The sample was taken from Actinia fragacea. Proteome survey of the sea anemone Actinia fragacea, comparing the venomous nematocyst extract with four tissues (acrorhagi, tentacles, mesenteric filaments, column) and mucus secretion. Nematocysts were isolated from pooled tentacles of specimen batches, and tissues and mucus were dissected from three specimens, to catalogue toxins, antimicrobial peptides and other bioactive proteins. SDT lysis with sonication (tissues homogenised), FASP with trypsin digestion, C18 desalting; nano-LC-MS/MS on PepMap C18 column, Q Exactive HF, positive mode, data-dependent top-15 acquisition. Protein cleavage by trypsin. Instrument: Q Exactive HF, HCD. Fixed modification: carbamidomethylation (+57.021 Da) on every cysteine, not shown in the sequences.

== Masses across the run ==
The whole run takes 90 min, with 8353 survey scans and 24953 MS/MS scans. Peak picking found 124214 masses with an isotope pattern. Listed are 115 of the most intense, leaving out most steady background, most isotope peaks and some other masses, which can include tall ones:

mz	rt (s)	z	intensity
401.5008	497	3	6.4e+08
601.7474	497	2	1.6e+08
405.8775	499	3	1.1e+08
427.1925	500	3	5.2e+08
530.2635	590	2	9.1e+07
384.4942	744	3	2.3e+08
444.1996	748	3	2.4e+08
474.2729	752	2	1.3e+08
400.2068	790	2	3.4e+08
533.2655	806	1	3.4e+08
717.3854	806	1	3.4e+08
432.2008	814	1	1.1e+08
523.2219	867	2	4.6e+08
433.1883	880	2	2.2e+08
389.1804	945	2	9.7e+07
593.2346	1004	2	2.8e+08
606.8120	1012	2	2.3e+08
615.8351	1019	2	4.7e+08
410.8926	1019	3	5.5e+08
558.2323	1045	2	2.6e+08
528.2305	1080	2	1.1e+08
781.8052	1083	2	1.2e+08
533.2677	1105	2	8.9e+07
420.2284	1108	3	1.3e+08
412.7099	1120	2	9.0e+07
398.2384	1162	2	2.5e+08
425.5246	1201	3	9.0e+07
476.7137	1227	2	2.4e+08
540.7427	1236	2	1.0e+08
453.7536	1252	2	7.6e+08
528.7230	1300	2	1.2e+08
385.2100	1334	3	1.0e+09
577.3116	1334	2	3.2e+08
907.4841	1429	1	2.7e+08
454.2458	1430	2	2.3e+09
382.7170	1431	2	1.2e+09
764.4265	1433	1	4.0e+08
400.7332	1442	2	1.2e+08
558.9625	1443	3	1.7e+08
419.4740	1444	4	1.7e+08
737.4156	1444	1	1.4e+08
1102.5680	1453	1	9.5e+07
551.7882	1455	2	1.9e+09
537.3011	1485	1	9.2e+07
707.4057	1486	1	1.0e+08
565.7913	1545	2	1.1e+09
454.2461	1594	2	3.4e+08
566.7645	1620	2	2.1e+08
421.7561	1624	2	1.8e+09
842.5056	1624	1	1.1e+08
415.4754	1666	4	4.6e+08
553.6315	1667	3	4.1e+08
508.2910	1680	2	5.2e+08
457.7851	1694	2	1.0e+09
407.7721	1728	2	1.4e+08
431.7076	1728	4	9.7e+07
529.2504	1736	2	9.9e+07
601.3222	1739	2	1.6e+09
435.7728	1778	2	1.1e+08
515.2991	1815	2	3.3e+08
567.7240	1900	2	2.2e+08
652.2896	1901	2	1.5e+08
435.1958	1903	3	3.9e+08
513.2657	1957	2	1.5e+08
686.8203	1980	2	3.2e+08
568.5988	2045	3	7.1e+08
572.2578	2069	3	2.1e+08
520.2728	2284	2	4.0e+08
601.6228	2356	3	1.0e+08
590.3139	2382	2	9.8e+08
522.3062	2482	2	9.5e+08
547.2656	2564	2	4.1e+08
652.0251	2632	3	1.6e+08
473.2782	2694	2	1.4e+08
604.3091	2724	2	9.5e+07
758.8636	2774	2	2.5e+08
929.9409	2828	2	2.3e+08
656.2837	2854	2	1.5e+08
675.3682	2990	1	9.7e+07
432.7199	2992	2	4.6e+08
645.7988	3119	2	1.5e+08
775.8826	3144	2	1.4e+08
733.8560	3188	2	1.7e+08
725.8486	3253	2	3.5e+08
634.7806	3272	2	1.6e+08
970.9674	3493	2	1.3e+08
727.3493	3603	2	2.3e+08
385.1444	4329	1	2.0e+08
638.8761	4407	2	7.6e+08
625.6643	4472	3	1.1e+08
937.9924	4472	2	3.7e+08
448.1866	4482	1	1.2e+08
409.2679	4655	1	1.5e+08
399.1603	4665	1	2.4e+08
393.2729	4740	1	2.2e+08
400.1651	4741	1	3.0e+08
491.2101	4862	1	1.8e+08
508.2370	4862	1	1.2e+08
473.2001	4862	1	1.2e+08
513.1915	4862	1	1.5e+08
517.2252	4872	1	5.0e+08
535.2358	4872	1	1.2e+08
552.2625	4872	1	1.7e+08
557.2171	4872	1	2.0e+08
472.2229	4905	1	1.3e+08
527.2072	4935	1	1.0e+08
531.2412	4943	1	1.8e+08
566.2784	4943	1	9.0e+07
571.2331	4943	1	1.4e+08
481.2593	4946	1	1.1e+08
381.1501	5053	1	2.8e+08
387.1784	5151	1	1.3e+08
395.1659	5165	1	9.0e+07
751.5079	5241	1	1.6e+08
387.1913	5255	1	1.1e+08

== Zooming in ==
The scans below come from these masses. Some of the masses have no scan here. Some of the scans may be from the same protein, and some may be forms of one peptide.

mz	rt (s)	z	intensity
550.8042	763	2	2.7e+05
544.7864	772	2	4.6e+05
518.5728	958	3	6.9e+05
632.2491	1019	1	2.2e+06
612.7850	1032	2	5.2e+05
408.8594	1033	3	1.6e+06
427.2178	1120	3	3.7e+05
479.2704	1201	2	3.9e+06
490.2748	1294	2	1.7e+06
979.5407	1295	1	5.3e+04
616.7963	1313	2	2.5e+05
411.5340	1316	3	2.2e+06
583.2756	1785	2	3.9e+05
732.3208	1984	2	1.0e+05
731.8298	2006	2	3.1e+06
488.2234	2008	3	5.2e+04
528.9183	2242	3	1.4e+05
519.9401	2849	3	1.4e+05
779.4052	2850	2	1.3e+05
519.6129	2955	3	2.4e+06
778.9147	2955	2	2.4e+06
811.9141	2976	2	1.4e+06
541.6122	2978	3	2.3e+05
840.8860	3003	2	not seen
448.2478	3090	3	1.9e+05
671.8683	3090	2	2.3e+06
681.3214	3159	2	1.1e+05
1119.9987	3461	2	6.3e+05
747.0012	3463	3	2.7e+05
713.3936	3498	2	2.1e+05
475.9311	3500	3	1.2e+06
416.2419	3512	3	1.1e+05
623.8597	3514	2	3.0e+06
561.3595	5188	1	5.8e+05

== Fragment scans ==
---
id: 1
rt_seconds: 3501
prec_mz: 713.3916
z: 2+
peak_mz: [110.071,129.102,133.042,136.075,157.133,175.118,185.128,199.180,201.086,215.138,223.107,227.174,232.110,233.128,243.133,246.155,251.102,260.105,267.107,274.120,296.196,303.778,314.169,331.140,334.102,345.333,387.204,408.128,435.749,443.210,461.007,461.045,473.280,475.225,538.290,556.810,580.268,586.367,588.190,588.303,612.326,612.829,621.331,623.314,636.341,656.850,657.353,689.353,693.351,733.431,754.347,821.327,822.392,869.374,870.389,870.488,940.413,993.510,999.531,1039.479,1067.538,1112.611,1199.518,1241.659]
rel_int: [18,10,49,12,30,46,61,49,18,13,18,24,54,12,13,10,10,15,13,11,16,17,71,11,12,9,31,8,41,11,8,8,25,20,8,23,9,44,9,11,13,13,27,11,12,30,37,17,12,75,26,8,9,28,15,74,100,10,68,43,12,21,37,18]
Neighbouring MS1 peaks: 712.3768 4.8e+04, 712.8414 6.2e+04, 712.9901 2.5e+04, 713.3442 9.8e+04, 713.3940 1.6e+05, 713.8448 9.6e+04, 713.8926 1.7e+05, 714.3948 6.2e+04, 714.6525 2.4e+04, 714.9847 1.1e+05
Assigned peaks:
m/z 110.071: imm H
m/z 157.133: a2
m/z 175.118: y1
m/z 185.128: b2
m/z 201.086: int. AE
m/z 215.138: int. EL-28
m/z 243.133: int. EL
m/z 246.155: y2
m/z 267.107: int. EH
m/z 314.169: b3
m/z 435.749: y7^2
m/z 443.210: int. AELE
m/z 473.280: y4
m/z 556.810: y9^2
m/z 586.367: y5
m/z 612.326: y10-18^2
m/z 612.829: y10-18^2+i
m/z 621.331: y10^2
m/z 656.850: y11^2
m/z 657.353: y11^2+i
m/z 693.351: b6
m/z 733.431: y6
m/z 870.488: y7
m/z 999.531: y8
m/z 1067.538: b9
m/z 1112.611: y9
m/z 1241.659: y10
Putative IDs:
- IAELEHFLNLAR (confidence 0.99)
From: Major antigen-like (LOC116302485, A0A6P8ILG1, Actinia tenebrosa)

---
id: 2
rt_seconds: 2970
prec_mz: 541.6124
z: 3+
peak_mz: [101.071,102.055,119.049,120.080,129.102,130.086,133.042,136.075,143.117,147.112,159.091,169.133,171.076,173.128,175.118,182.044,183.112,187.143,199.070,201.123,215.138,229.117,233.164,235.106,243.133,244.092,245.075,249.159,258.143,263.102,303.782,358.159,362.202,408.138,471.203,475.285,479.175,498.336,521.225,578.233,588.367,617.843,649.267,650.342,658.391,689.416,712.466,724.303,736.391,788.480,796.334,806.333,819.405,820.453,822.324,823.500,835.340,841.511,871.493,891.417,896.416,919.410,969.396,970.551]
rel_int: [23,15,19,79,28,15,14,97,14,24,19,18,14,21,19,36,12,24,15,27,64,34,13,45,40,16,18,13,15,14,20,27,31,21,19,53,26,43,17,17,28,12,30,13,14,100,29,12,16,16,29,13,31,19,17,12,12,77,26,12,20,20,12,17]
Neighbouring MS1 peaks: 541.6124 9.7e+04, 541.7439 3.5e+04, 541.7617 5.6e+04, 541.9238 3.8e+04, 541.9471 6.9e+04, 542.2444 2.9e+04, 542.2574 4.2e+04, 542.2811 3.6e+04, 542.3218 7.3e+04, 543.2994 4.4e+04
Assigned peaks:
m/z 101.071: imm Q
m/z 102.055: imm E
m/z 129.102: y1-18
m/z 130.086: y1-17
m/z 136.075: imm Y
m/z 147.112: y1
m/z 201.123: a2
m/z 229.117: b2
m/z 358.159: b3
m/z 362.202: y3
m/z 408.138: int. DEY
m/z 475.285: y4
m/z 479.175: int. DEYA
m/z 521.225: b4
m/z 588.367: y5
m/z 689.416: y6
m/z 788.480: y7
m/z 835.340: b7
Putative IDs:
- IDEYADQVTLLNTK (confidence 0.99)
From: Major antigen-like (LOC116302485, A0A6P8ILG1, Actinia tenebrosa)

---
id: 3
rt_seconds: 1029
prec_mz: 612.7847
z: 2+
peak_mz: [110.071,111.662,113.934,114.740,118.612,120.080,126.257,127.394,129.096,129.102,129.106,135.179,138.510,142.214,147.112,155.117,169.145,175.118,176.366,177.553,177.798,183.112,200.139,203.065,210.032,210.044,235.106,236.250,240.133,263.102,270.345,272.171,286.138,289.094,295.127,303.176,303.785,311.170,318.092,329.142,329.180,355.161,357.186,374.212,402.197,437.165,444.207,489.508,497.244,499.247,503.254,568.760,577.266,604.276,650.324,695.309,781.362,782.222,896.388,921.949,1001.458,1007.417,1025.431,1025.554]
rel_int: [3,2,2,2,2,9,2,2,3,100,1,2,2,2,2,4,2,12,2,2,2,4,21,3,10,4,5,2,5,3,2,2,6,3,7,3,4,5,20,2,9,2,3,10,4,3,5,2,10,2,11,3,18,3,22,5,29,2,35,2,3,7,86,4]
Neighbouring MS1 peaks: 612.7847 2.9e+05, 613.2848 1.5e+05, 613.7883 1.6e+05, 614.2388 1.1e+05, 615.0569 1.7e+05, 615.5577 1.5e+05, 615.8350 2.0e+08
Assigned peaks:
m/z 120.080: imm F
m/z 175.118: y1
m/z 183.112: b2-17
m/z 200.139: b2
m/z 303.176: y2
m/z 311.170: b3-18
m/z 329.142: int. EAQ
m/z 329.180: b3
m/z 357.186: y3-17
m/z 374.212: y3
m/z 444.207: b4
m/z 503.254: y4
m/z 577.266: y9^2
m/z 604.276: precursor-17^2
m/z 650.324: y5
m/z 781.362: y6
m/z 896.388: y7
m/z 1007.417: y8-18
m/z 1025.431: y8
Putative IDs:
- AKEDMFEAQR (confidence 0.99)
From: Major antigen-like (LOC116302485, A0A6P8ILG1, Actinia tenebrosa)

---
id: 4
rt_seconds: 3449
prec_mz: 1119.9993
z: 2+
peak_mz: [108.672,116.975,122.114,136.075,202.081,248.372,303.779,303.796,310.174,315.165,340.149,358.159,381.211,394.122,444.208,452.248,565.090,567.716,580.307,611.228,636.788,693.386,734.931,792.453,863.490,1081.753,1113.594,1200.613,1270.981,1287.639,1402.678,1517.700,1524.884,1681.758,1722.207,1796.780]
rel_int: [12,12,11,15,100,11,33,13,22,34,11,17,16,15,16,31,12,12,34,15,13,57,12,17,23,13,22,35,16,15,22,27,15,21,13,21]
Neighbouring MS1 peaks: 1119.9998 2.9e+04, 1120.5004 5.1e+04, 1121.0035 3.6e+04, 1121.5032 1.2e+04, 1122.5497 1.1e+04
Assigned peaks:
m/z 136.075: imm Y
m/z 202.081: b2
m/z 310.174: y2
m/z 315.165: b3
m/z 340.149: int. IED-18
m/z 358.159: int. IED
m/z 381.211: y3
m/z 394.122: int. DYD
m/z 444.208: b4
m/z 452.248: y4
m/z 580.307: y5
m/z 693.386: y6
m/z 792.453: y7
m/z 863.490: y8
m/z 1113.594: y10
m/z 1200.613: y11
m/z 1287.639: y12
m/z 1402.678: y13
m/z 1517.700: y14
Putative IDs:
- SNIEDYDDSSSYAVLQAAYK (confidence 0.99)
From: Major antigen-like (LOC116302485, A0A6P8ILG1, Actinia tenebrosa)

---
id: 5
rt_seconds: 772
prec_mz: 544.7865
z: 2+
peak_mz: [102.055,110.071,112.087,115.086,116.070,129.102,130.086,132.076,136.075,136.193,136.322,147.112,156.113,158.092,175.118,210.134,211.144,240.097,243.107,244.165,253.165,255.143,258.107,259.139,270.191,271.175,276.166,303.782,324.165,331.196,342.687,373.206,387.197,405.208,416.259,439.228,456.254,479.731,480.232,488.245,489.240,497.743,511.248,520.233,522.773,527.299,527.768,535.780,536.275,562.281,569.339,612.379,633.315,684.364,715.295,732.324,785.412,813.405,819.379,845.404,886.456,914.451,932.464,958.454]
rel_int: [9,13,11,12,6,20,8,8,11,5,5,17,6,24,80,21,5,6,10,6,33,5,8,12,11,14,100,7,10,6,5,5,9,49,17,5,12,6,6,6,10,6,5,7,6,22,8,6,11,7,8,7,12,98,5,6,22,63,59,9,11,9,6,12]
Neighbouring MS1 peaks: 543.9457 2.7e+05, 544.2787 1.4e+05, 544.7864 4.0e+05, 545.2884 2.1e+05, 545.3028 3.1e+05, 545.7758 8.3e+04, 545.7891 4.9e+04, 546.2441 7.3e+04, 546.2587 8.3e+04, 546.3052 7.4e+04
Assigned peaks:
m/z 102.055: imm E
m/z 112.087: imm R-17
m/z 158.092: y1-17
m/z 175.118: y1
m/z 253.165: b2-17
m/z 259.139: y2-17
m/z 270.191: b2
m/z 276.166: y2
m/z 342.687: b6^2
m/z 387.197: y3-18
m/z 405.208: y3
m/z 439.228: b4-17
m/z 456.254: b4
m/z 479.731: y8-17^2
m/z 480.232: y8-17^2+i
m/z 488.245: y8^2
m/z 520.233: y4
m/z 535.780: precursor-18^2
m/z 536.275: precursor-17^2
m/z 569.339: b5
m/z 633.315: y5
m/z 684.364: b6
m/z 785.412: a7
m/z 813.405: b7
m/z 819.379: y7
m/z 886.456: a8
m/z 914.451: b8
m/z 958.454: y8-17
Putative IDs:
- LRGELDETR (confidence 0.99)
From: Major antigen-like (LOC116302485, A0A6P8ILG1, Actinia tenebrosa)

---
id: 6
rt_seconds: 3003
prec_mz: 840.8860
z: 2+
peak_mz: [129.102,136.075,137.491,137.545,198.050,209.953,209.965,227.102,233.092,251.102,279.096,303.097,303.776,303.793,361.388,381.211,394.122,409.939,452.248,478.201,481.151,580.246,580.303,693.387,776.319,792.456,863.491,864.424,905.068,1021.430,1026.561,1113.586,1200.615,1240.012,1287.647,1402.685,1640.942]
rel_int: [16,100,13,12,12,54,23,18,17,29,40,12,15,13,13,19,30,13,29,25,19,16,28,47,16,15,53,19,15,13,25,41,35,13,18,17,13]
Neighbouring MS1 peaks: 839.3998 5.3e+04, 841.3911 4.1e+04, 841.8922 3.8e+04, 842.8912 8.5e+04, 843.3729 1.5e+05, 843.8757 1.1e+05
Relative to scan 4, the neutral mass is about 558.23 Da lighter. The peaks in common include scan 4's y5, y6, y7, y8, y10, y11, y12 and y13.
Assigned peaks:
m/z 129.102: y1-18
m/z 136.075: imm Y
m/z 251.102: a2
m/z 279.096: b2
m/z 381.211: y3
m/z 394.122: b3
m/z 452.248: y4
m/z 481.151: b4
m/z 580.303: y5
m/z 693.387: y6
m/z 792.456: y7
m/z 863.491: y8
m/z 1026.561: y9
m/z 1113.586: y10
m/z 1200.615: y11
m/z 1287.647: y12
m/z 1402.685: y13
Putative IDs:
- YDDSSSYAVLQAAYK (confidence 0.99)
From: Major antigen-like (LOC116302485, A0A6P8ILG1, Actinia tenebrosa)

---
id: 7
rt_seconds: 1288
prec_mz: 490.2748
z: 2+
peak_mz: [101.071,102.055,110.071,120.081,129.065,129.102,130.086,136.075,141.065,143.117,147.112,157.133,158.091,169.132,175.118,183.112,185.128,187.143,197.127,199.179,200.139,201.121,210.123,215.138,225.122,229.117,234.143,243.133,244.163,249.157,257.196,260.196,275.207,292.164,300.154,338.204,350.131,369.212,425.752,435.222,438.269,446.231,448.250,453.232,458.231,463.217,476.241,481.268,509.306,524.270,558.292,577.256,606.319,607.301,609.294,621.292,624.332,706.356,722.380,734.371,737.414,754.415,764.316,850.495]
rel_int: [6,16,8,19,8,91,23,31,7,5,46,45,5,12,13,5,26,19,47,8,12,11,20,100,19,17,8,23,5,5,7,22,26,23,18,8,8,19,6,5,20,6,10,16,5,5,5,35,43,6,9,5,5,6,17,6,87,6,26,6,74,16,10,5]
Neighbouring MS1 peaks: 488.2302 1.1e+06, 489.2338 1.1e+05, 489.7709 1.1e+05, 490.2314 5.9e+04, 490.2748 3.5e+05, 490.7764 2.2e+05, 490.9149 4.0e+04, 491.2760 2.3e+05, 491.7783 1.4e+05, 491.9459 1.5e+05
Assigned peaks:
m/z 102.055: a1
m/z 129.102: y1-18
m/z 130.086: y1-17
m/z 136.075: imm Y
m/z 147.112: y1
m/z 201.121: int. LD-28
m/z 215.138: a2
m/z 225.122: b2-18
m/z 229.117: int. LD
m/z 243.133: b2
m/z 257.196: y2-18
m/z 275.207: y2
m/z 292.164: int. YK
m/z 300.154: int. LDA
m/z 338.204: b3-18
m/z 350.131: int. DAY
m/z 369.212: y6^2
m/z 425.752: y7^2
m/z 438.269: y3
m/z 453.232: b4-18
m/z 463.217: int. LDAY
m/z 481.268: precursor-18^2
m/z 509.306: y4
m/z 524.270: b5-18
m/z 606.319: y5-18
m/z 607.301: y5-17
m/z 624.332: y5
m/z 737.414: y6
m/z 850.495: y7
Putative IDs:
- ELLDAYKK (confidence 0.99)
From: Major antigen-like (LOC116302485, A0A6P8ILG1, Actinia tenebrosa)

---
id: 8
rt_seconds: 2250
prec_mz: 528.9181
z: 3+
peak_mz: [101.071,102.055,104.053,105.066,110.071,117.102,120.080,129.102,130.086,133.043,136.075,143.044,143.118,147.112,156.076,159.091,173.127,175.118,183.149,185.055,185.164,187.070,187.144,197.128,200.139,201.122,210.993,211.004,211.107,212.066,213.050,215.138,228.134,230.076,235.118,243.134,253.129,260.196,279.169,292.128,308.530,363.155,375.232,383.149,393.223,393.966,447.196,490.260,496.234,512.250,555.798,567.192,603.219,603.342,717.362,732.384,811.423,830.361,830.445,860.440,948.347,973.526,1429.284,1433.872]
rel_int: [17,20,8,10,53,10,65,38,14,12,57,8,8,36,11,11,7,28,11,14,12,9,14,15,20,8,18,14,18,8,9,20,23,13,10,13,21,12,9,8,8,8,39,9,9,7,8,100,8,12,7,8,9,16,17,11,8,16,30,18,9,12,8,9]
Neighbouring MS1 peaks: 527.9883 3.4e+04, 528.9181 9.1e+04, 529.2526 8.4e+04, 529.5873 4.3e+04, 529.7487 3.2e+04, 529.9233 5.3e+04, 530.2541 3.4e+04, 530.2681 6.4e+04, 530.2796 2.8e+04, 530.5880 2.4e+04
Assigned peaks:
m/z 101.071: imm Q
m/z 102.055: imm E
m/z 104.053: imm M
m/z 110.071: imm H
m/z 175.118: y1
m/z 212.066: b2-18
m/z 213.050: b2-17
m/z 230.076: b2
m/z 363.155: b6^2
m/z 375.232: y3
m/z 383.149: int. NMH
m/z 490.260: y4
m/z 496.234: int. NMHI
m/z 555.798: y9^2
m/z 603.342: y5
m/z 732.384: y6
m/z 860.440: y7
m/z 973.526: y8
Putative IDs:
- DNNMHIQELN(deam)SLR (confidence 0.99)
From: Major antigen-like (LOC116302485, A0A6P8ILG1, Actinia tenebrosa)

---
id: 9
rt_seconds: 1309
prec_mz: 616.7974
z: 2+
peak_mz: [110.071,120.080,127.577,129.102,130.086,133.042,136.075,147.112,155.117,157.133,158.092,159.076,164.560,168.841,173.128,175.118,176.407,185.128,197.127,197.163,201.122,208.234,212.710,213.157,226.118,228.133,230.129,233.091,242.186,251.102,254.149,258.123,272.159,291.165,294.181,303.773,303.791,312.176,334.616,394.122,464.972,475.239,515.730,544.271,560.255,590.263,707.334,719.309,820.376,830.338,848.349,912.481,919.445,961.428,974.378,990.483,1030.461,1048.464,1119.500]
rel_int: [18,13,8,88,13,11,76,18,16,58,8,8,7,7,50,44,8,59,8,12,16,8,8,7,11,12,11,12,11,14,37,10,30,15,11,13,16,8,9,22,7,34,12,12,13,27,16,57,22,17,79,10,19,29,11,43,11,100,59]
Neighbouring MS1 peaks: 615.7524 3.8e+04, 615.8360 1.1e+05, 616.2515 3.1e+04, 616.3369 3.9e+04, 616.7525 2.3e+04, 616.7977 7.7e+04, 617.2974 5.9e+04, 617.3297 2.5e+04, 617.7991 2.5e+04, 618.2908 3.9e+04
Assigned peaks:
m/z 110.071: imm H
m/z 136.075: imm Y
m/z 157.133: a2
m/z 158.092: y1-17
m/z 159.076: int. AS
m/z 173.128: int. SL-28
m/z 175.118: y1
m/z 185.128: b2
m/z 201.122: int. SL
m/z 254.149: b3-18
m/z 272.159: b3
m/z 312.176: y2
m/z 475.239: y3
m/z 515.730: y8-18^2
m/z 560.255: y9^2
m/z 590.263: y4
m/z 719.309: y5
m/z 830.338: y6-18
m/z 848.349: y6
m/z 961.428: y7
m/z 1030.461: y8-18
m/z 1048.464: y8
m/z 1119.500: y9
Putative IDs:
- IASLEEDYHR (confidence 0.99)
From: Major antigen-like (LOC116302485, A0A6P8ILG1, Actinia tenebrosa)

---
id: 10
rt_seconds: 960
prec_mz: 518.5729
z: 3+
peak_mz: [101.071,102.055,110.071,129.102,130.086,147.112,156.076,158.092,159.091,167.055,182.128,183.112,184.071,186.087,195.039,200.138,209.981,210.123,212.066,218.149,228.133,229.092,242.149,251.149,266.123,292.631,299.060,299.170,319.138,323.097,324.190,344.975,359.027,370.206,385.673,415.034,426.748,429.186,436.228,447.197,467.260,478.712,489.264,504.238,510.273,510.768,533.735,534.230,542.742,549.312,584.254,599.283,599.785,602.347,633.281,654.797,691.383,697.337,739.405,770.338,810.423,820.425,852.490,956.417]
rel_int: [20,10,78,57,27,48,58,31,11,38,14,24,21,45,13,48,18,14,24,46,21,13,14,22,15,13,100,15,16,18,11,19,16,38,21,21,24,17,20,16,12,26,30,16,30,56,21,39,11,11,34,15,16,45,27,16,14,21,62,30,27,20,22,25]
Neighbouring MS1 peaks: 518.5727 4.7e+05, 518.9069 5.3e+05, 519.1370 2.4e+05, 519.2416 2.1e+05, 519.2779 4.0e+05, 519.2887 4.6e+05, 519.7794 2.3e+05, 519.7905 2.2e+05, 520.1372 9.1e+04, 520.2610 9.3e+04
Assigned peaks:
m/z 101.071: imm Q
m/z 102.055: imm E
m/z 110.071: imm H
m/z 129.102: y1-18
m/z 130.086: y1-17
m/z 147.112: y1
m/z 159.091: imm W
m/z 212.066: b2-17
m/z 229.092: b2
m/z 370.206: int. QLQ
m/z 385.673: y6^2
m/z 478.712: y7^2
m/z 504.238: y4
m/z 533.735: y8-18^2
m/z 534.230: y8-17^2
m/z 542.742: y8^2
m/z 599.283: y9^2
m/z 599.785: y9^2+i
m/z 633.281: y5
m/z 654.797: y10-17^2
m/z 770.338: y6
m/z 956.417: y7
Putative IDs:
- NNQLQWHENNEK (confidence 0.99)
From: Major antigen-like (LOC116302485, A0A6P8ILG1, Actinia tenebrosa)
Apparently also in the isolation window: NALHLAAEAK/2 at m/z 519.29, with b2 186.087, y2 218.149, b3 299.170, b4 436.228, y5 489.264, b5 549.312, y6 602.347, b7 691.383, y7 739.405, b8 820.425, y8 852.490

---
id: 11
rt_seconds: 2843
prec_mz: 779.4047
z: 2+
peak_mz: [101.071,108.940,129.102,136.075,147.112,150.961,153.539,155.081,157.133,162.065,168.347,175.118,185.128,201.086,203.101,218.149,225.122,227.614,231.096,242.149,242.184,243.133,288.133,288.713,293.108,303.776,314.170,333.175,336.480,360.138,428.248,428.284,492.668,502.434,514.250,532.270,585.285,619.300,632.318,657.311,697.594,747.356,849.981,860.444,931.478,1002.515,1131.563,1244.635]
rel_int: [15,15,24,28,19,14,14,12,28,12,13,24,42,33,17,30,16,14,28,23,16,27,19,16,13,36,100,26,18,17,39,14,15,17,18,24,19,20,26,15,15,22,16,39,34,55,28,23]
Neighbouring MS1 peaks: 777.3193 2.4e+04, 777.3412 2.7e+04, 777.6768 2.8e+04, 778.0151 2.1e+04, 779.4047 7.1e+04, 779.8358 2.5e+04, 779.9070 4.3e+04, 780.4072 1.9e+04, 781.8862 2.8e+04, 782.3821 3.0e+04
Assigned peaks:
m/z 101.071: imm Q
m/z 129.102: y1-18
m/z 147.112: y1
m/z 157.133: a2
m/z 185.128: b2
m/z 201.086: int. AE
m/z 218.149: y2
m/z 225.122: int. EL-18
m/z 242.149: int. LQ
m/z 243.133: int. EL
m/z 314.170: b3
m/z 333.175: y3
m/z 532.270: y5
m/z 619.300: y6
m/z 747.356: y7
m/z 860.444: y8
m/z 931.478: y9
m/z 1002.515: y10
m/z 1131.563: y11
m/z 1244.635: y12
Putative IDs:
- IAELEAALQSAQN(deam)AK (confidence 0.98)
From: Major antigen-like (LOC116302485, A0A6P8ILG1, Actinia tenebrosa)

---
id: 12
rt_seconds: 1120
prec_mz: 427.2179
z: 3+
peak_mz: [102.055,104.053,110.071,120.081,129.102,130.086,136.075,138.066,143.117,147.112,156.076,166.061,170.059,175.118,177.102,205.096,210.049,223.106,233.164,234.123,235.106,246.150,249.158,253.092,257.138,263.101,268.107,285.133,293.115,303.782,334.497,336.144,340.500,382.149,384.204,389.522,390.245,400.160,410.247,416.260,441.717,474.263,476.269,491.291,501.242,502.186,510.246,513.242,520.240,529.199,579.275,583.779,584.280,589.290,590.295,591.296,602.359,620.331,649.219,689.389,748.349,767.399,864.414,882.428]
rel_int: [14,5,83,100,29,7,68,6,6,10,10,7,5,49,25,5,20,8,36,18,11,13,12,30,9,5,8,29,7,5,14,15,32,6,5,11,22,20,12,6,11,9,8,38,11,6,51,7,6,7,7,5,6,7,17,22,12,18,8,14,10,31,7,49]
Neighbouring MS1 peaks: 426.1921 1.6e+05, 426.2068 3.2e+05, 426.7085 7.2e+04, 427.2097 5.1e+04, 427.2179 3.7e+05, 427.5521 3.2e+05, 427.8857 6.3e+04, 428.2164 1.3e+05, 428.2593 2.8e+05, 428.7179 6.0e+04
Assigned peaks:
m/z 102.055: imm E
m/z 110.071: imm H
m/z 120.081: imm F
m/z 175.118: y1
m/z 233.164: a2
m/z 235.106: int. DF-28
m/z 246.150: y4^2
m/z 253.092: int. HD
m/z 257.138: int. FH-28
m/z 263.101: int. DF
m/z 285.133: int. FH
m/z 340.500: y8^3
m/z 384.204: y6^2
m/z 389.522: y9^3
m/z 390.245: y3
m/z 400.160: int. FHD
m/z 441.717: y7^2
m/z 474.263: y4-17
m/z 491.291: y4
m/z 501.242: y8-18^2
m/z 510.246: y8^2
m/z 513.242: b4
m/z 529.199: int. HDFE
m/z 583.779: y9^2
m/z 584.280: y9^2+i
m/z 620.331: y5
m/z 767.399: y6
m/z 864.414: y7-18
m/z 882.428: y7
Putative IDs:
- LFHDFETSKR (confidence 0.99)
From: Major antigen-like (LOC116302485, A0A6P8ILG1, Actinia tenebrosa)

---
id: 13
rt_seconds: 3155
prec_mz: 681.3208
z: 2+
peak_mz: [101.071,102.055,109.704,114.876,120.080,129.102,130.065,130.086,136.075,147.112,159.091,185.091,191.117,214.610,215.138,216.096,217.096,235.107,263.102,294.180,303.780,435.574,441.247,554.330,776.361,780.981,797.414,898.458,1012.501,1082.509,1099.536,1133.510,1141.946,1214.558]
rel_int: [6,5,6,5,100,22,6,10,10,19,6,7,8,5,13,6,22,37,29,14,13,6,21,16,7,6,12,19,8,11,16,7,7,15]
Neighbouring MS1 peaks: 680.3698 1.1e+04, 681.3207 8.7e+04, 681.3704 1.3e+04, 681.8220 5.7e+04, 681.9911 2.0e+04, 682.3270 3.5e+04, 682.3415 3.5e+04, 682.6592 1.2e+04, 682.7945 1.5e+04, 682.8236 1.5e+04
Assigned peaks:
m/z 102.055: imm E
m/z 120.080: imm F
m/z 129.102: y1-18
m/z 130.086: y1-17
m/z 147.112: y1
m/z 216.096: int. NT
m/z 235.107: a2
m/z 263.102: b2
m/z 294.180: y2
m/z 441.247: y3
m/z 554.330: y4
m/z 797.414: y6
m/z 898.458: y7
m/z 1012.501: y8
m/z 1082.509: y9-17
m/z 1099.536: y9
m/z 1214.558: y10
Putative IDs:
- FDSNTNELFFK (confidence 0.99)
From: Uncharacterized protein LOC116299842 (LOC116299842, A0A6P8I8N3, Actinia tenebrosa)

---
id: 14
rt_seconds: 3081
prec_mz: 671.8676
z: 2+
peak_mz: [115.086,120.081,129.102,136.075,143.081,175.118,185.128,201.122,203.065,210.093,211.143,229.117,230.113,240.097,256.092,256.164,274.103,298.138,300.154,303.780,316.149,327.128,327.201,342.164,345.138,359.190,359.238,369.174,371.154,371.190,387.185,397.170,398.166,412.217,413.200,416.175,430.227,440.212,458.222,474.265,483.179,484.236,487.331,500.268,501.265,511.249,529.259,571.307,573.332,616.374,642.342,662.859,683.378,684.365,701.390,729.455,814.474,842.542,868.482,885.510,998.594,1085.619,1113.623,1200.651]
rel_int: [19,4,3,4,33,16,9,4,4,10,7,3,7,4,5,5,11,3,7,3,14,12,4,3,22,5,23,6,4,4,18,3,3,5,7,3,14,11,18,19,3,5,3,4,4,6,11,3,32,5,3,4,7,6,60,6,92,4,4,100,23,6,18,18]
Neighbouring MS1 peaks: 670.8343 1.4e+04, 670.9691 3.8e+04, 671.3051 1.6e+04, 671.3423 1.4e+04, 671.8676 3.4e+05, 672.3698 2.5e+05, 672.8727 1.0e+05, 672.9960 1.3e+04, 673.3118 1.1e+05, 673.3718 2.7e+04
Assigned peaks:
m/z 115.086: a2
m/z 143.081: b2
m/z 175.118: y1
m/z 185.128: int. LA
m/z 201.122: int. DL-28
m/z 203.065: int. SD
m/z 229.117: int. DL
m/z 230.113: b3
m/z 256.092: int. ASD-18
m/z 274.103: int. ASD
m/z 298.138: int. SDL-18
m/z 300.154: int. DLA
m/z 316.149: int. SDL
m/z 327.128: b4-18
m/z 345.138: b4
m/z 359.238: y3
m/z 387.185: int. ASDL
m/z 430.227: a5
m/z 440.212: b5-18
m/z 458.222: b5
m/z 474.265: y4
m/z 501.265: a6
m/z 511.249: b6-18
m/z 529.259: b6
m/z 573.332: y5
m/z 642.342: b7
m/z 662.859: precursor-18^2
m/z 683.378: y6-18
m/z 684.365: y6-17
m/z 701.390: y6
m/z 814.474: y7
m/z 868.482: y8-17
m/z 885.510: y8
m/z 998.594: y9
m/z 1113.623: y10
m/z 1200.651: y11
Putative IDs:
- AASDLALQVDALR (confidence 0.99)
From: Major antigen-like (LOC116302485, A0A6P8ILG1, Actinia tenebrosa)

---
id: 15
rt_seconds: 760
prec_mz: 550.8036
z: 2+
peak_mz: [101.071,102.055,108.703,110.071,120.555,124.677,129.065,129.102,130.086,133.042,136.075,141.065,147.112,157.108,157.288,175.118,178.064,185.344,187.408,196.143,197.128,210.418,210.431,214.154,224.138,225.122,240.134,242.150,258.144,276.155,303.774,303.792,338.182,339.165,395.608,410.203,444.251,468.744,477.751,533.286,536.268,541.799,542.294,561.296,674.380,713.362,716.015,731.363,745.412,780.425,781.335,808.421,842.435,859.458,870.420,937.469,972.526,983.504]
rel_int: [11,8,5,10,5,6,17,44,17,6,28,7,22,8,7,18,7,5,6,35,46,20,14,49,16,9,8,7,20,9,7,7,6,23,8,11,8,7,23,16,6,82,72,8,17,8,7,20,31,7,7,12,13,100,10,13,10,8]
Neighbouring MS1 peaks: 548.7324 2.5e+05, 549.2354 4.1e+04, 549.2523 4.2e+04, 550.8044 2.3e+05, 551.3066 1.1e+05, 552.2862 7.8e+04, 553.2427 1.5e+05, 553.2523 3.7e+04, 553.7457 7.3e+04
Assigned peaks:
m/z 101.071: a1
m/z 102.055: imm E
m/z 129.102: y1-18
m/z 130.086: y1-17
m/z 147.112: y1
m/z 214.154: a2
m/z 224.138: b2-18
m/z 225.122: b2-17
m/z 242.150: b2
m/z 258.144: y2-18
m/z 276.155: y2
m/z 338.182: b3-18
m/z 339.165: b3-17
m/z 410.203: b4-17
m/z 468.744: b8-18^2
m/z 477.751: b8^2
m/z 541.799: precursor-18^2
m/z 542.294: precursor-17^2
m/z 561.296: y4
m/z 674.380: y5
m/z 745.412: y6
m/z 808.421: b7-17
m/z 842.435: y7-17
m/z 859.458: y7
m/z 937.469: b8-17
Putative IDs:
- QLNALREEK (confidence 0.99)
From: Major antigen-like (LOC116302485, A0A6P8ILG1, Actinia tenebrosa)

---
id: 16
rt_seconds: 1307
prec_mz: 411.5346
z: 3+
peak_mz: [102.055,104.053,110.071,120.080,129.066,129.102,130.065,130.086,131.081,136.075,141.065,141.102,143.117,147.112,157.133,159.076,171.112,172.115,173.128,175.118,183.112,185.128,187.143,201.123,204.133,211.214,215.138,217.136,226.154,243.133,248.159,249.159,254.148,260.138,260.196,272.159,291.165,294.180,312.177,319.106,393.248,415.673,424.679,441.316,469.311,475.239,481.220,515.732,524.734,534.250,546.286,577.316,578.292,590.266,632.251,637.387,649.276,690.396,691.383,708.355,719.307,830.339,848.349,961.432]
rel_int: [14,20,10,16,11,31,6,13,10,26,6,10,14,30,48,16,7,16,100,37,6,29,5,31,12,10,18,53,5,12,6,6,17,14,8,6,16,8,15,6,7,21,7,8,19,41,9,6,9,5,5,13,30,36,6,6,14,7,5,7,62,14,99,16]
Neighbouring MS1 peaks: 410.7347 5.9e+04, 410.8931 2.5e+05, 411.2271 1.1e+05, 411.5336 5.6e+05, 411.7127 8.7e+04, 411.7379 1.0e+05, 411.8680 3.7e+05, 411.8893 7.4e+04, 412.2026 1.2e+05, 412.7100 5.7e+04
Same neutral mass as scan 9, at another charge and at about the same time. Recurring here: scan 9's b3, y1, y2, y3, y4, y5, y6 and y7.
Assigned peaks:
m/z 102.055: imm E
m/z 110.071: imm H
m/z 131.081: int. AS-28
m/z 136.075: imm Y
m/z 141.065: int. AS-18
m/z 157.133: a2
m/z 159.076: int. AS
m/z 173.128: int. SL-28
m/z 175.118: y1
m/z 183.112: int. SL-18
m/z 185.128: b2
m/z 201.123: int. SL
m/z 215.138: int. LE-28
m/z 243.133: int. LE
m/z 254.148: b3-18
m/z 272.159: b3
m/z 312.177: y2
m/z 415.673: y6-18^2
m/z 424.679: y6^2
m/z 475.239: y3
m/z 481.220: y7^2
m/z 515.732: y8-18^2
m/z 524.734: y8^2
m/z 590.266: y4
m/z 719.307: y5
m/z 830.339: y6-18
m/z 848.349: y6
m/z 961.432: y7
Putative IDs:
- IASLEEDYHR (confidence 0.99)
From: Major antigen-like (LOC116302485, A0A6P8ILG1, Actinia tenebrosa)

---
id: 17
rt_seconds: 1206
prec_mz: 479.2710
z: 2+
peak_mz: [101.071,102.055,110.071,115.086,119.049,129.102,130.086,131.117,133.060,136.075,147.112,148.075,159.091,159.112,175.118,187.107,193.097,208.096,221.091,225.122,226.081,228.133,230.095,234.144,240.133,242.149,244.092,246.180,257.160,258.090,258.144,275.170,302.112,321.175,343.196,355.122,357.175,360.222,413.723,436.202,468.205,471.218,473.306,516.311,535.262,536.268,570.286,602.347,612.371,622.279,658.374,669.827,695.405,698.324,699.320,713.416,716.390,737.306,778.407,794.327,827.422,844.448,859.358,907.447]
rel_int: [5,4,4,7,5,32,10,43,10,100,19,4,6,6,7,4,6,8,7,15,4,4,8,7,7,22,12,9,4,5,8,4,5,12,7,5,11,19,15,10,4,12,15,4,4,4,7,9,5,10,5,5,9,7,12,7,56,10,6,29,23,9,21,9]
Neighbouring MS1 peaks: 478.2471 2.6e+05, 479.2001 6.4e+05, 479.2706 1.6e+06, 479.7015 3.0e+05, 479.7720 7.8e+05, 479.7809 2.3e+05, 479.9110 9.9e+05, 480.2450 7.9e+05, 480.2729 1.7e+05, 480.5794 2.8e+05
Assigned peaks:
m/z 101.071: imm Q
m/z 102.055: imm E
m/z 129.102: y1-18
m/z 130.086: y1-17
m/z 147.112: y1
m/z 225.122: b2-17
m/z 242.149: b2
m/z 246.180: y2
m/z 343.196: y3-17
m/z 357.175: int. NEL
m/z 360.222: y3
m/z 413.723: y7-18^2
m/z 468.205: b4-17
m/z 471.218: int. NELN
m/z 473.306: y4
m/z 602.347: y5
m/z 716.390: y6
m/z 827.422: y7-17
m/z 844.448: y7
Putative IDs:
- LQNELNVK (confidence 0.99)
From: Major antigen-like (LOC116302485, A0A6P8ILG1, Actinia tenebrosa)

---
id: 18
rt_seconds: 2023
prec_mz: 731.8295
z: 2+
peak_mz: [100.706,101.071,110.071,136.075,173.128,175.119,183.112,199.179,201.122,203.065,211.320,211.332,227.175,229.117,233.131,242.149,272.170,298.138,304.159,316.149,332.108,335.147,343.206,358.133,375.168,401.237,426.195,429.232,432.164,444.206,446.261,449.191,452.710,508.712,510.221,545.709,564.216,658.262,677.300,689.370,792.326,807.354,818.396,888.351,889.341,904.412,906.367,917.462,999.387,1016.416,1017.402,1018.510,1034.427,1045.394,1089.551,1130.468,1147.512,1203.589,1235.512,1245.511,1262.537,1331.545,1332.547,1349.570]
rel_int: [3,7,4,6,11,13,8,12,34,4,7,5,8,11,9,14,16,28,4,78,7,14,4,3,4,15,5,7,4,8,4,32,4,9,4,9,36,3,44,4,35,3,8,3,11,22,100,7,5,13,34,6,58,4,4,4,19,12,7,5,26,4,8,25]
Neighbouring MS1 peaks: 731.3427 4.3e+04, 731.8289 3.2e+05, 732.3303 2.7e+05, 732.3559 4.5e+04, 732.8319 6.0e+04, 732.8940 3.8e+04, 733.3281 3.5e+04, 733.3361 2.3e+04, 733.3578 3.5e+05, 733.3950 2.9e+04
Assigned peaks:
m/z 101.071: imm Q
m/z 173.128: a2
m/z 175.119: y1
m/z 183.112: b2-18
m/z 201.122: b2
m/z 203.065: int. SD
m/z 229.117: int. DL
m/z 242.149: int. LQ
m/z 298.138: b3-18
m/z 316.149: b3
m/z 335.147: y2
m/z 358.133: int. QND
m/z 401.237: a4
m/z 429.232: b4
m/z 432.164: y3-17
m/z 444.206: int. SDLQ
m/z 449.191: y3
m/z 508.712: y8-18^2
m/z 564.216: y4
m/z 677.300: y5
m/z 792.326: y6
m/z 888.351: y7-18
m/z 889.341: y7-17
m/z 906.367: y7
m/z 1016.416: y8-18
m/z 1017.402: y8-17
m/z 1034.427: y8
m/z 1147.512: y9
m/z 1245.511: y10-17
m/z 1262.537: y10
m/z 1332.547: y11-17
m/z 1349.570: y11
Putative IDs:
- ISDLQNDLDNCR (confidence 0.99)
From: Major antigen-like (LOC116302485, A0A6P8ILG1, Actinia tenebrosa)

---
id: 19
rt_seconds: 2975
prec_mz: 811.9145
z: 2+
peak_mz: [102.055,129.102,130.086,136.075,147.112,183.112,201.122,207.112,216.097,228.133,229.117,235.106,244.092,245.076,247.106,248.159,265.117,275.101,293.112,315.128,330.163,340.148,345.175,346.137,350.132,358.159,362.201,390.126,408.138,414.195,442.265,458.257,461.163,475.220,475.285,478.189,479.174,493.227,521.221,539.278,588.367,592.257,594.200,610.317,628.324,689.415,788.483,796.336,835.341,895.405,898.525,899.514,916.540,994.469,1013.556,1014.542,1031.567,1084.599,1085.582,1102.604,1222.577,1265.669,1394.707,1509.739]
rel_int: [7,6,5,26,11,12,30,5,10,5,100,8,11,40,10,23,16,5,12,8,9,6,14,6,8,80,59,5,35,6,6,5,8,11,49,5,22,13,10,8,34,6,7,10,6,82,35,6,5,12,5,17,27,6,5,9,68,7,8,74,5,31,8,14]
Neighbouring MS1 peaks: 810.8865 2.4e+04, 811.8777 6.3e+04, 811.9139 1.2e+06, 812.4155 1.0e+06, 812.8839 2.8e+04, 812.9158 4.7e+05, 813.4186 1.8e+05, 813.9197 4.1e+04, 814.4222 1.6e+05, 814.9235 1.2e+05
Same neutral mass as scan 2, at another charge and at about the same time. Shared peaks include scan 2's b4, b7, y1, y3, y4, y5, y6 and y7.
Assigned peaks:
m/z 102.055: imm E
m/z 129.102: y1-18
m/z 130.086: y1-17
m/z 136.075: imm Y
m/z 147.112: y1
m/z 201.122: a2
m/z 207.112: int. YA-28
m/z 216.097: int. NT
m/z 228.133: int. QV
m/z 229.117: b2
m/z 235.106: int. YA
m/z 244.092: int. DQ
m/z 245.076: int. DE
m/z 248.159: y2
m/z 265.117: int. EY-28
m/z 275.101: int. EY-18
m/z 293.112: int. EY
m/z 315.128: int. ADQ
m/z 330.163: a3
m/z 340.148: b3-18
m/z 345.175: y3-17
m/z 350.132: int. YAD
m/z 358.159: b3
m/z 362.201: y3
m/z 390.126: int. DEY-18
m/z 408.138: int. DEY
m/z 414.195: int. ADQV
m/z 442.265: int. QVTL
m/z 458.257: y4-17
m/z 475.285: y4
m/z 478.189: int. YADQ
m/z 479.174: int. DEYA
m/z 493.227: a4
m/z 521.221: b4
m/z 588.367: y5
m/z 592.257: b5
m/z 689.415: y6
m/z 788.483: y7
m/z 835.341: b7
m/z 898.525: y8-18
m/z 899.514: y8-17
m/z 916.540: y8
m/z 1013.556: y9-18
m/z 1014.542: y9-17
m/z 1031.567: y9
m/z 1084.599: y10-18
m/z 1085.582: y10-17
m/z 1102.604: y10
m/z 1265.669: y11
m/z 1394.707: y12
m/z 1509.739: y13
Putative IDs:
- IDEYADQVTLLNTK (confidence 0.99)
From: Major antigen-like (LOC116302485, A0A6P8ILG1, Actinia tenebrosa)

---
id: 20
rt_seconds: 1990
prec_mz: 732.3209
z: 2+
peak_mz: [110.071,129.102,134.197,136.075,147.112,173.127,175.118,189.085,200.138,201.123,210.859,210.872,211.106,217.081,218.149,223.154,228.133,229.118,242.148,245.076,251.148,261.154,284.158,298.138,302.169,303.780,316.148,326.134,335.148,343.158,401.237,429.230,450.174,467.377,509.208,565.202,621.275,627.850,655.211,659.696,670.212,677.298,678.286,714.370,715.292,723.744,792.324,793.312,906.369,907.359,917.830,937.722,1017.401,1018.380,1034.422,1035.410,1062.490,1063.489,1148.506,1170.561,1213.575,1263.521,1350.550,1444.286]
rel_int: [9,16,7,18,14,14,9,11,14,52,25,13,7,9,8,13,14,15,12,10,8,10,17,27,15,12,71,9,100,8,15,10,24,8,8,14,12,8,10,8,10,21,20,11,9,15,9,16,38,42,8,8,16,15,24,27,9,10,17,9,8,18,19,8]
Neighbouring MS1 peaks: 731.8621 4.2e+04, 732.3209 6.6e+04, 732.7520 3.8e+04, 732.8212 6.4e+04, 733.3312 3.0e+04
Against scan 18, the neutral mass is about 0.98 Da heavier. Recurring here: scan 18's b2, b3, b4, y1 and y2. Moved by the same mass: that scan's y3 to 450.174, y4 to 565.202, y5 to 678.286, y6 to 793.312, y7 to 907.359.
Assigned peaks:
m/z 173.127: a2
m/z 175.118: y1
m/z 201.123: b2
m/z 229.118: int. DL
m/z 242.148: int. LQ
m/z 298.138: b3-18
m/z 316.148: b3
m/z 335.148: y2
m/z 343.158: int. NDL
m/z 401.237: a4
m/z 429.230: b4
m/z 450.174: y3
m/z 509.208: y8-18^2
m/z 565.202: y4
m/z 678.286: y5
m/z 793.312: y6
m/z 907.359: y7
m/z 1017.401: y8-18
m/z 1018.380: y8-17
m/z 1035.410: y8
m/z 1263.521: y10
m/z 1350.550: y11
Putative IDs:
- ISDLQNDLDN(deam)CR (confidence 0.99)
From: Major antigen-like (LOC116302485, A0A6P8ILG1, Actinia tenebrosa)

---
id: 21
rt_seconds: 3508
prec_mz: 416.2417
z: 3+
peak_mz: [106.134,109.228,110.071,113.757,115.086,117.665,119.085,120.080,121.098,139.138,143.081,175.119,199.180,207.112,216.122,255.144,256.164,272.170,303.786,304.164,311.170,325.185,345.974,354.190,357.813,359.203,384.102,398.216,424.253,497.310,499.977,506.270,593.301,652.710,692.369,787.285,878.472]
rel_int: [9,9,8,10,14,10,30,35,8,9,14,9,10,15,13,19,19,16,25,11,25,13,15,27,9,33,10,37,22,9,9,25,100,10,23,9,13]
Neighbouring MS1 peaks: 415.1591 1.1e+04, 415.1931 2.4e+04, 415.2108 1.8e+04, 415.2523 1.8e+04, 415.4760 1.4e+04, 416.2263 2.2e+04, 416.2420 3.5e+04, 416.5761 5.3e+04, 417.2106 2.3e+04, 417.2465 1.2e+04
Assigned peaks:
m/z 115.086: a2
m/z 120.080: imm F
m/z 143.081: b2
m/z 175.119: y1
m/z 255.144: y2-17
m/z 256.164: b3
m/z 272.170: y2
m/z 359.203: y3
m/z 506.270: y4
m/z 593.301: y5
m/z 692.369: y6
m/z 878.472: y8
Putative IDs:
- AAILSVVSFSPR (confidence 0.99)
From: ZP domain-containing protein-like (LOC116286477, A0A6P8H8V9, Actinia tenebrosa)

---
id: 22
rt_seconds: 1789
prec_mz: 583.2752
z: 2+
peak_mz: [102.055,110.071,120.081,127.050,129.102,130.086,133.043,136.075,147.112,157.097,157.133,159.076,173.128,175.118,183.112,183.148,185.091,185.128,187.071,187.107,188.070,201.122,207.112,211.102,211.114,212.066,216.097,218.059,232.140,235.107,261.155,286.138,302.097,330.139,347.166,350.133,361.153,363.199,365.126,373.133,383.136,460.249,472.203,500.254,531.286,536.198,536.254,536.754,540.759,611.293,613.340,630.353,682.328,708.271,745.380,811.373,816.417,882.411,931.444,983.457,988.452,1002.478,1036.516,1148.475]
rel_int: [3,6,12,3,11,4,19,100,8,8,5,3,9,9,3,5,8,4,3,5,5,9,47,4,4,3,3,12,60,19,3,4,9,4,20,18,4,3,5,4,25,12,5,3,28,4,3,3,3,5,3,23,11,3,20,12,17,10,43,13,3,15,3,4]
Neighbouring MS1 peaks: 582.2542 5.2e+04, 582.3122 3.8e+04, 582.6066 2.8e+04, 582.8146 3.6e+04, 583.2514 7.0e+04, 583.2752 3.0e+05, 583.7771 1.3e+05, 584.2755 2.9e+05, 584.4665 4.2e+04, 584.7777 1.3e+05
Assigned peaks:
m/z 136.075: imm Y
m/z 157.133: int. AL-28
m/z 159.076: int. AD-28
m/z 175.118: y1
m/z 185.128: int. AL
m/z 187.071: int. AD
m/z 207.112: a2
m/z 232.140: y2
m/z 235.107: b2
m/z 286.138: int. ADV
m/z 302.097: int. DAD
m/z 330.139: y3-17
m/z 347.166: y3
m/z 350.133: b3
m/z 373.133: int. ADAD
m/z 460.249: y4
m/z 531.286: y5
m/z 536.198: b5
m/z 630.353: y6
m/z 745.380: y7
m/z 816.417: y8
m/z 931.444: y9
m/z 1002.478: y10
Putative IDs:
- YADADVALN(deam)GR (confidence 0.99)
From: Uncharacterized protein LOC116297910 (LOC116297910, A0A6P8I3Q6, Actinia tenebrosa)

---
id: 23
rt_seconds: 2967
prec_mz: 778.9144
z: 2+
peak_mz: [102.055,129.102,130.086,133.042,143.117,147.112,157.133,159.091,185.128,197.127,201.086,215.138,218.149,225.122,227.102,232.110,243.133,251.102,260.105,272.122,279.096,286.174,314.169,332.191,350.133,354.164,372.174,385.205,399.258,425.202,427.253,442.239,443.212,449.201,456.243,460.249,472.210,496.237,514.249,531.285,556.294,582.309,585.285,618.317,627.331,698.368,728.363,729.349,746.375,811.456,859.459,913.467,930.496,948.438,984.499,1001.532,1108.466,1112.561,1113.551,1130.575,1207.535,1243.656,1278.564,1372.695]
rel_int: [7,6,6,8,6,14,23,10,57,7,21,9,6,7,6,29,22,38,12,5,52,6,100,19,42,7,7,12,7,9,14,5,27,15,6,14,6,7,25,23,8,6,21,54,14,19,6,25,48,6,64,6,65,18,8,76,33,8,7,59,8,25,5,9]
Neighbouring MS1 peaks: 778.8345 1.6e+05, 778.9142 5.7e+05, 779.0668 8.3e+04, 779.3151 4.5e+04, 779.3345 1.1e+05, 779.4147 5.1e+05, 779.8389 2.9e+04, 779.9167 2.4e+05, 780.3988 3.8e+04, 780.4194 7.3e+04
Compared with scan 11, this peptide measures about 0.98 Da lighter. Shared peaks include that scan's b2, b3, y1 and y2. Moved by the same mass: that scan's y3 to 332.191, y5 to 531.285, y6 to 618.317, y7 to 746.375, y8 to 859.459.
Assigned peaks:
m/z 102.055: imm E
m/z 129.102: y1-18
m/z 130.086: y1-17
m/z 147.112: y1
m/z 157.133: a2
m/z 185.128: b2
m/z 201.086: int. AE
m/z 215.138: int. EL-28
m/z 218.149: y2
m/z 225.122: int. EL-18
m/z 243.133: int. EL
m/z 272.122: int. EAA
m/z 286.174: a3
m/z 314.169: b3
m/z 332.191: y3
m/z 354.164: int. ELE-18
m/z 372.174: int. ELE
m/z 385.205: int. LEAA
m/z 399.258: a4
m/z 427.253: b4
m/z 442.239: y4-18
m/z 443.212: int. AELE
m/z 460.249: y4
m/z 531.285: y5
m/z 556.294: b5
m/z 618.317: y6
m/z 627.331: b6
m/z 698.368: b7
m/z 728.363: y7-18
m/z 729.349: y7-17
m/z 746.375: y7
m/z 811.456: b8
m/z 859.459: y8
m/z 913.467: y9-17
m/z 930.496: y9
m/z 984.499: y10-17
m/z 1001.532: y10
m/z 1112.561: y11-18
m/z 1113.551: y11-17
m/z 1130.575: y11
m/z 1243.656: y12
m/z 1372.695: y13
Putative IDs:
- IAELEAALQSAQNAK (confidence 0.99)
From: Major antigen-like (LOC116302485, A0A6P8ILG1, Actinia tenebrosa)

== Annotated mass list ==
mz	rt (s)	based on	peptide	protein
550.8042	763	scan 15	QLNALREEK	Major antigen-like (A0A6P8ILG1)
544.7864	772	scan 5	LRGELDETR	Major antigen-like (A0A6P8ILG1)
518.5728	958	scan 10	NNQLQWHENNEK	Major antigen-like (A0A6P8ILG1)
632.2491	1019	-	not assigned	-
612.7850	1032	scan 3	AKEDMFEAQR	Major antigen-like (A0A6P8ILG1)
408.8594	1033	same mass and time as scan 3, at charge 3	AKEDMFEAQR	Major antigen-like (A0A6P8ILG1)
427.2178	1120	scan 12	LFHDFETSKR	Major antigen-like (A0A6P8ILG1)
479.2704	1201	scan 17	LQNELNVK	Major antigen-like (A0A6P8ILG1)
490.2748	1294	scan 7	ELLDAYKK	Major antigen-like (A0A6P8ILG1)
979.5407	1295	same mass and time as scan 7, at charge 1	ELLDAYKK	Major antigen-like (A0A6P8ILG1)
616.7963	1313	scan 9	IASLEEDYHR	Major antigen-like (A0A6P8ILG1)
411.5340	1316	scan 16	IASLEEDYHR	Major antigen-like (A0A6P8ILG1)
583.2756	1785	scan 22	YADADVALN(deam)GR	Uncharacterized protein LOC116297910 (A0A6P8I3Q6)
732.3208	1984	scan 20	ISDLQNDLDN(deam)CR	Major antigen-like (A0A6P8ILG1)
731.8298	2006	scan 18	ISDLQNDLDNCR	Major antigen-like (A0A6P8ILG1)
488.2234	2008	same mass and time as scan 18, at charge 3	ISDLQNDLDNCR	Major antigen-like (A0A6P8ILG1)
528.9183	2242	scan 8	DNNMHIQELN(deam)SLR	Major antigen-like (A0A6P8ILG1)
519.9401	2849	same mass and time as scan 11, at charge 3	IAELEAALQSAQN(deam)AK	Major antigen-like (A0A6P8ILG1)
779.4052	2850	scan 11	IAELEAALQSAQN(deam)AK	Major antigen-like (A0A6P8ILG1)
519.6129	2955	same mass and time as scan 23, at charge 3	IAELEAALQSAQNAK	Major antigen-like (A0A6P8ILG1)
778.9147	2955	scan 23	IAELEAALQSAQNAK	Major antigen-like (A0A6P8ILG1)
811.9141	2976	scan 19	IDEYADQVTLLNTK	Major antigen-like (A0A6P8ILG1)
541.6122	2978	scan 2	IDEYADQVTLLNTK	Major antigen-like (A0A6P8ILG1)
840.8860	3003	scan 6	YDDSSSYAVLQAAYK	Major antigen-like (A0A6P8ILG1)
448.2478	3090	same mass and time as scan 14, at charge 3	AASDLALQVDALR	Major antigen-like (A0A6P8ILG1)
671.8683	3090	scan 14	AASDLALQVDALR	Major antigen-like (A0A6P8ILG1)
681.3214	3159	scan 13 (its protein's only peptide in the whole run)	FDSNTNELFFK	Uncharacterized protein LOC116299842 (A0A6P8I8N3) (rests on one peptide)
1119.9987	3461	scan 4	SNIEDYDDSSSYAVLQAAYK	Major antigen-like (A0A6P8ILG1)
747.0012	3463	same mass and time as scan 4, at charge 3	SNIEDYDDSSSYAVLQAAYK	Major antigen-like (A0A6P8ILG1)
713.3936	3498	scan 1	IAELEHFLNLAR	Major antigen-like (A0A6P8ILG1)
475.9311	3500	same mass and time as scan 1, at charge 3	IAELEHFLNLAR	Major antigen-like (A0A6P8ILG1)
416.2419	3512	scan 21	AAILSVVSFSPR	ZP domain-containing protein-like (A0A6P8H8V9)
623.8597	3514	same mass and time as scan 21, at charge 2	AAILSVVSFSPR	ZP domain-containing protein-like (A0A6P8H8V9)
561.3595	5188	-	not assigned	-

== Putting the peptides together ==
- Scans 1, 2, 3, 4, 5, 6, 7, 8, 9, 10, 11, 12, 14, 15, 16, 17, 18, 19, 20 and 23: 16 peptides of Major antigen-like (LOC116302485, A0A6P8ILG1, Actinia tenebrosa). These scans cover residues 1481-1489, 1741-1753, 1805-1814, 1822-1830, 1836-1858, 1865-1876, 1896-1909, 1917-1928, 1962-1969, 2198-2220, 2478-2487, 2489-2500 and 2530-2549 of its 2835 residues.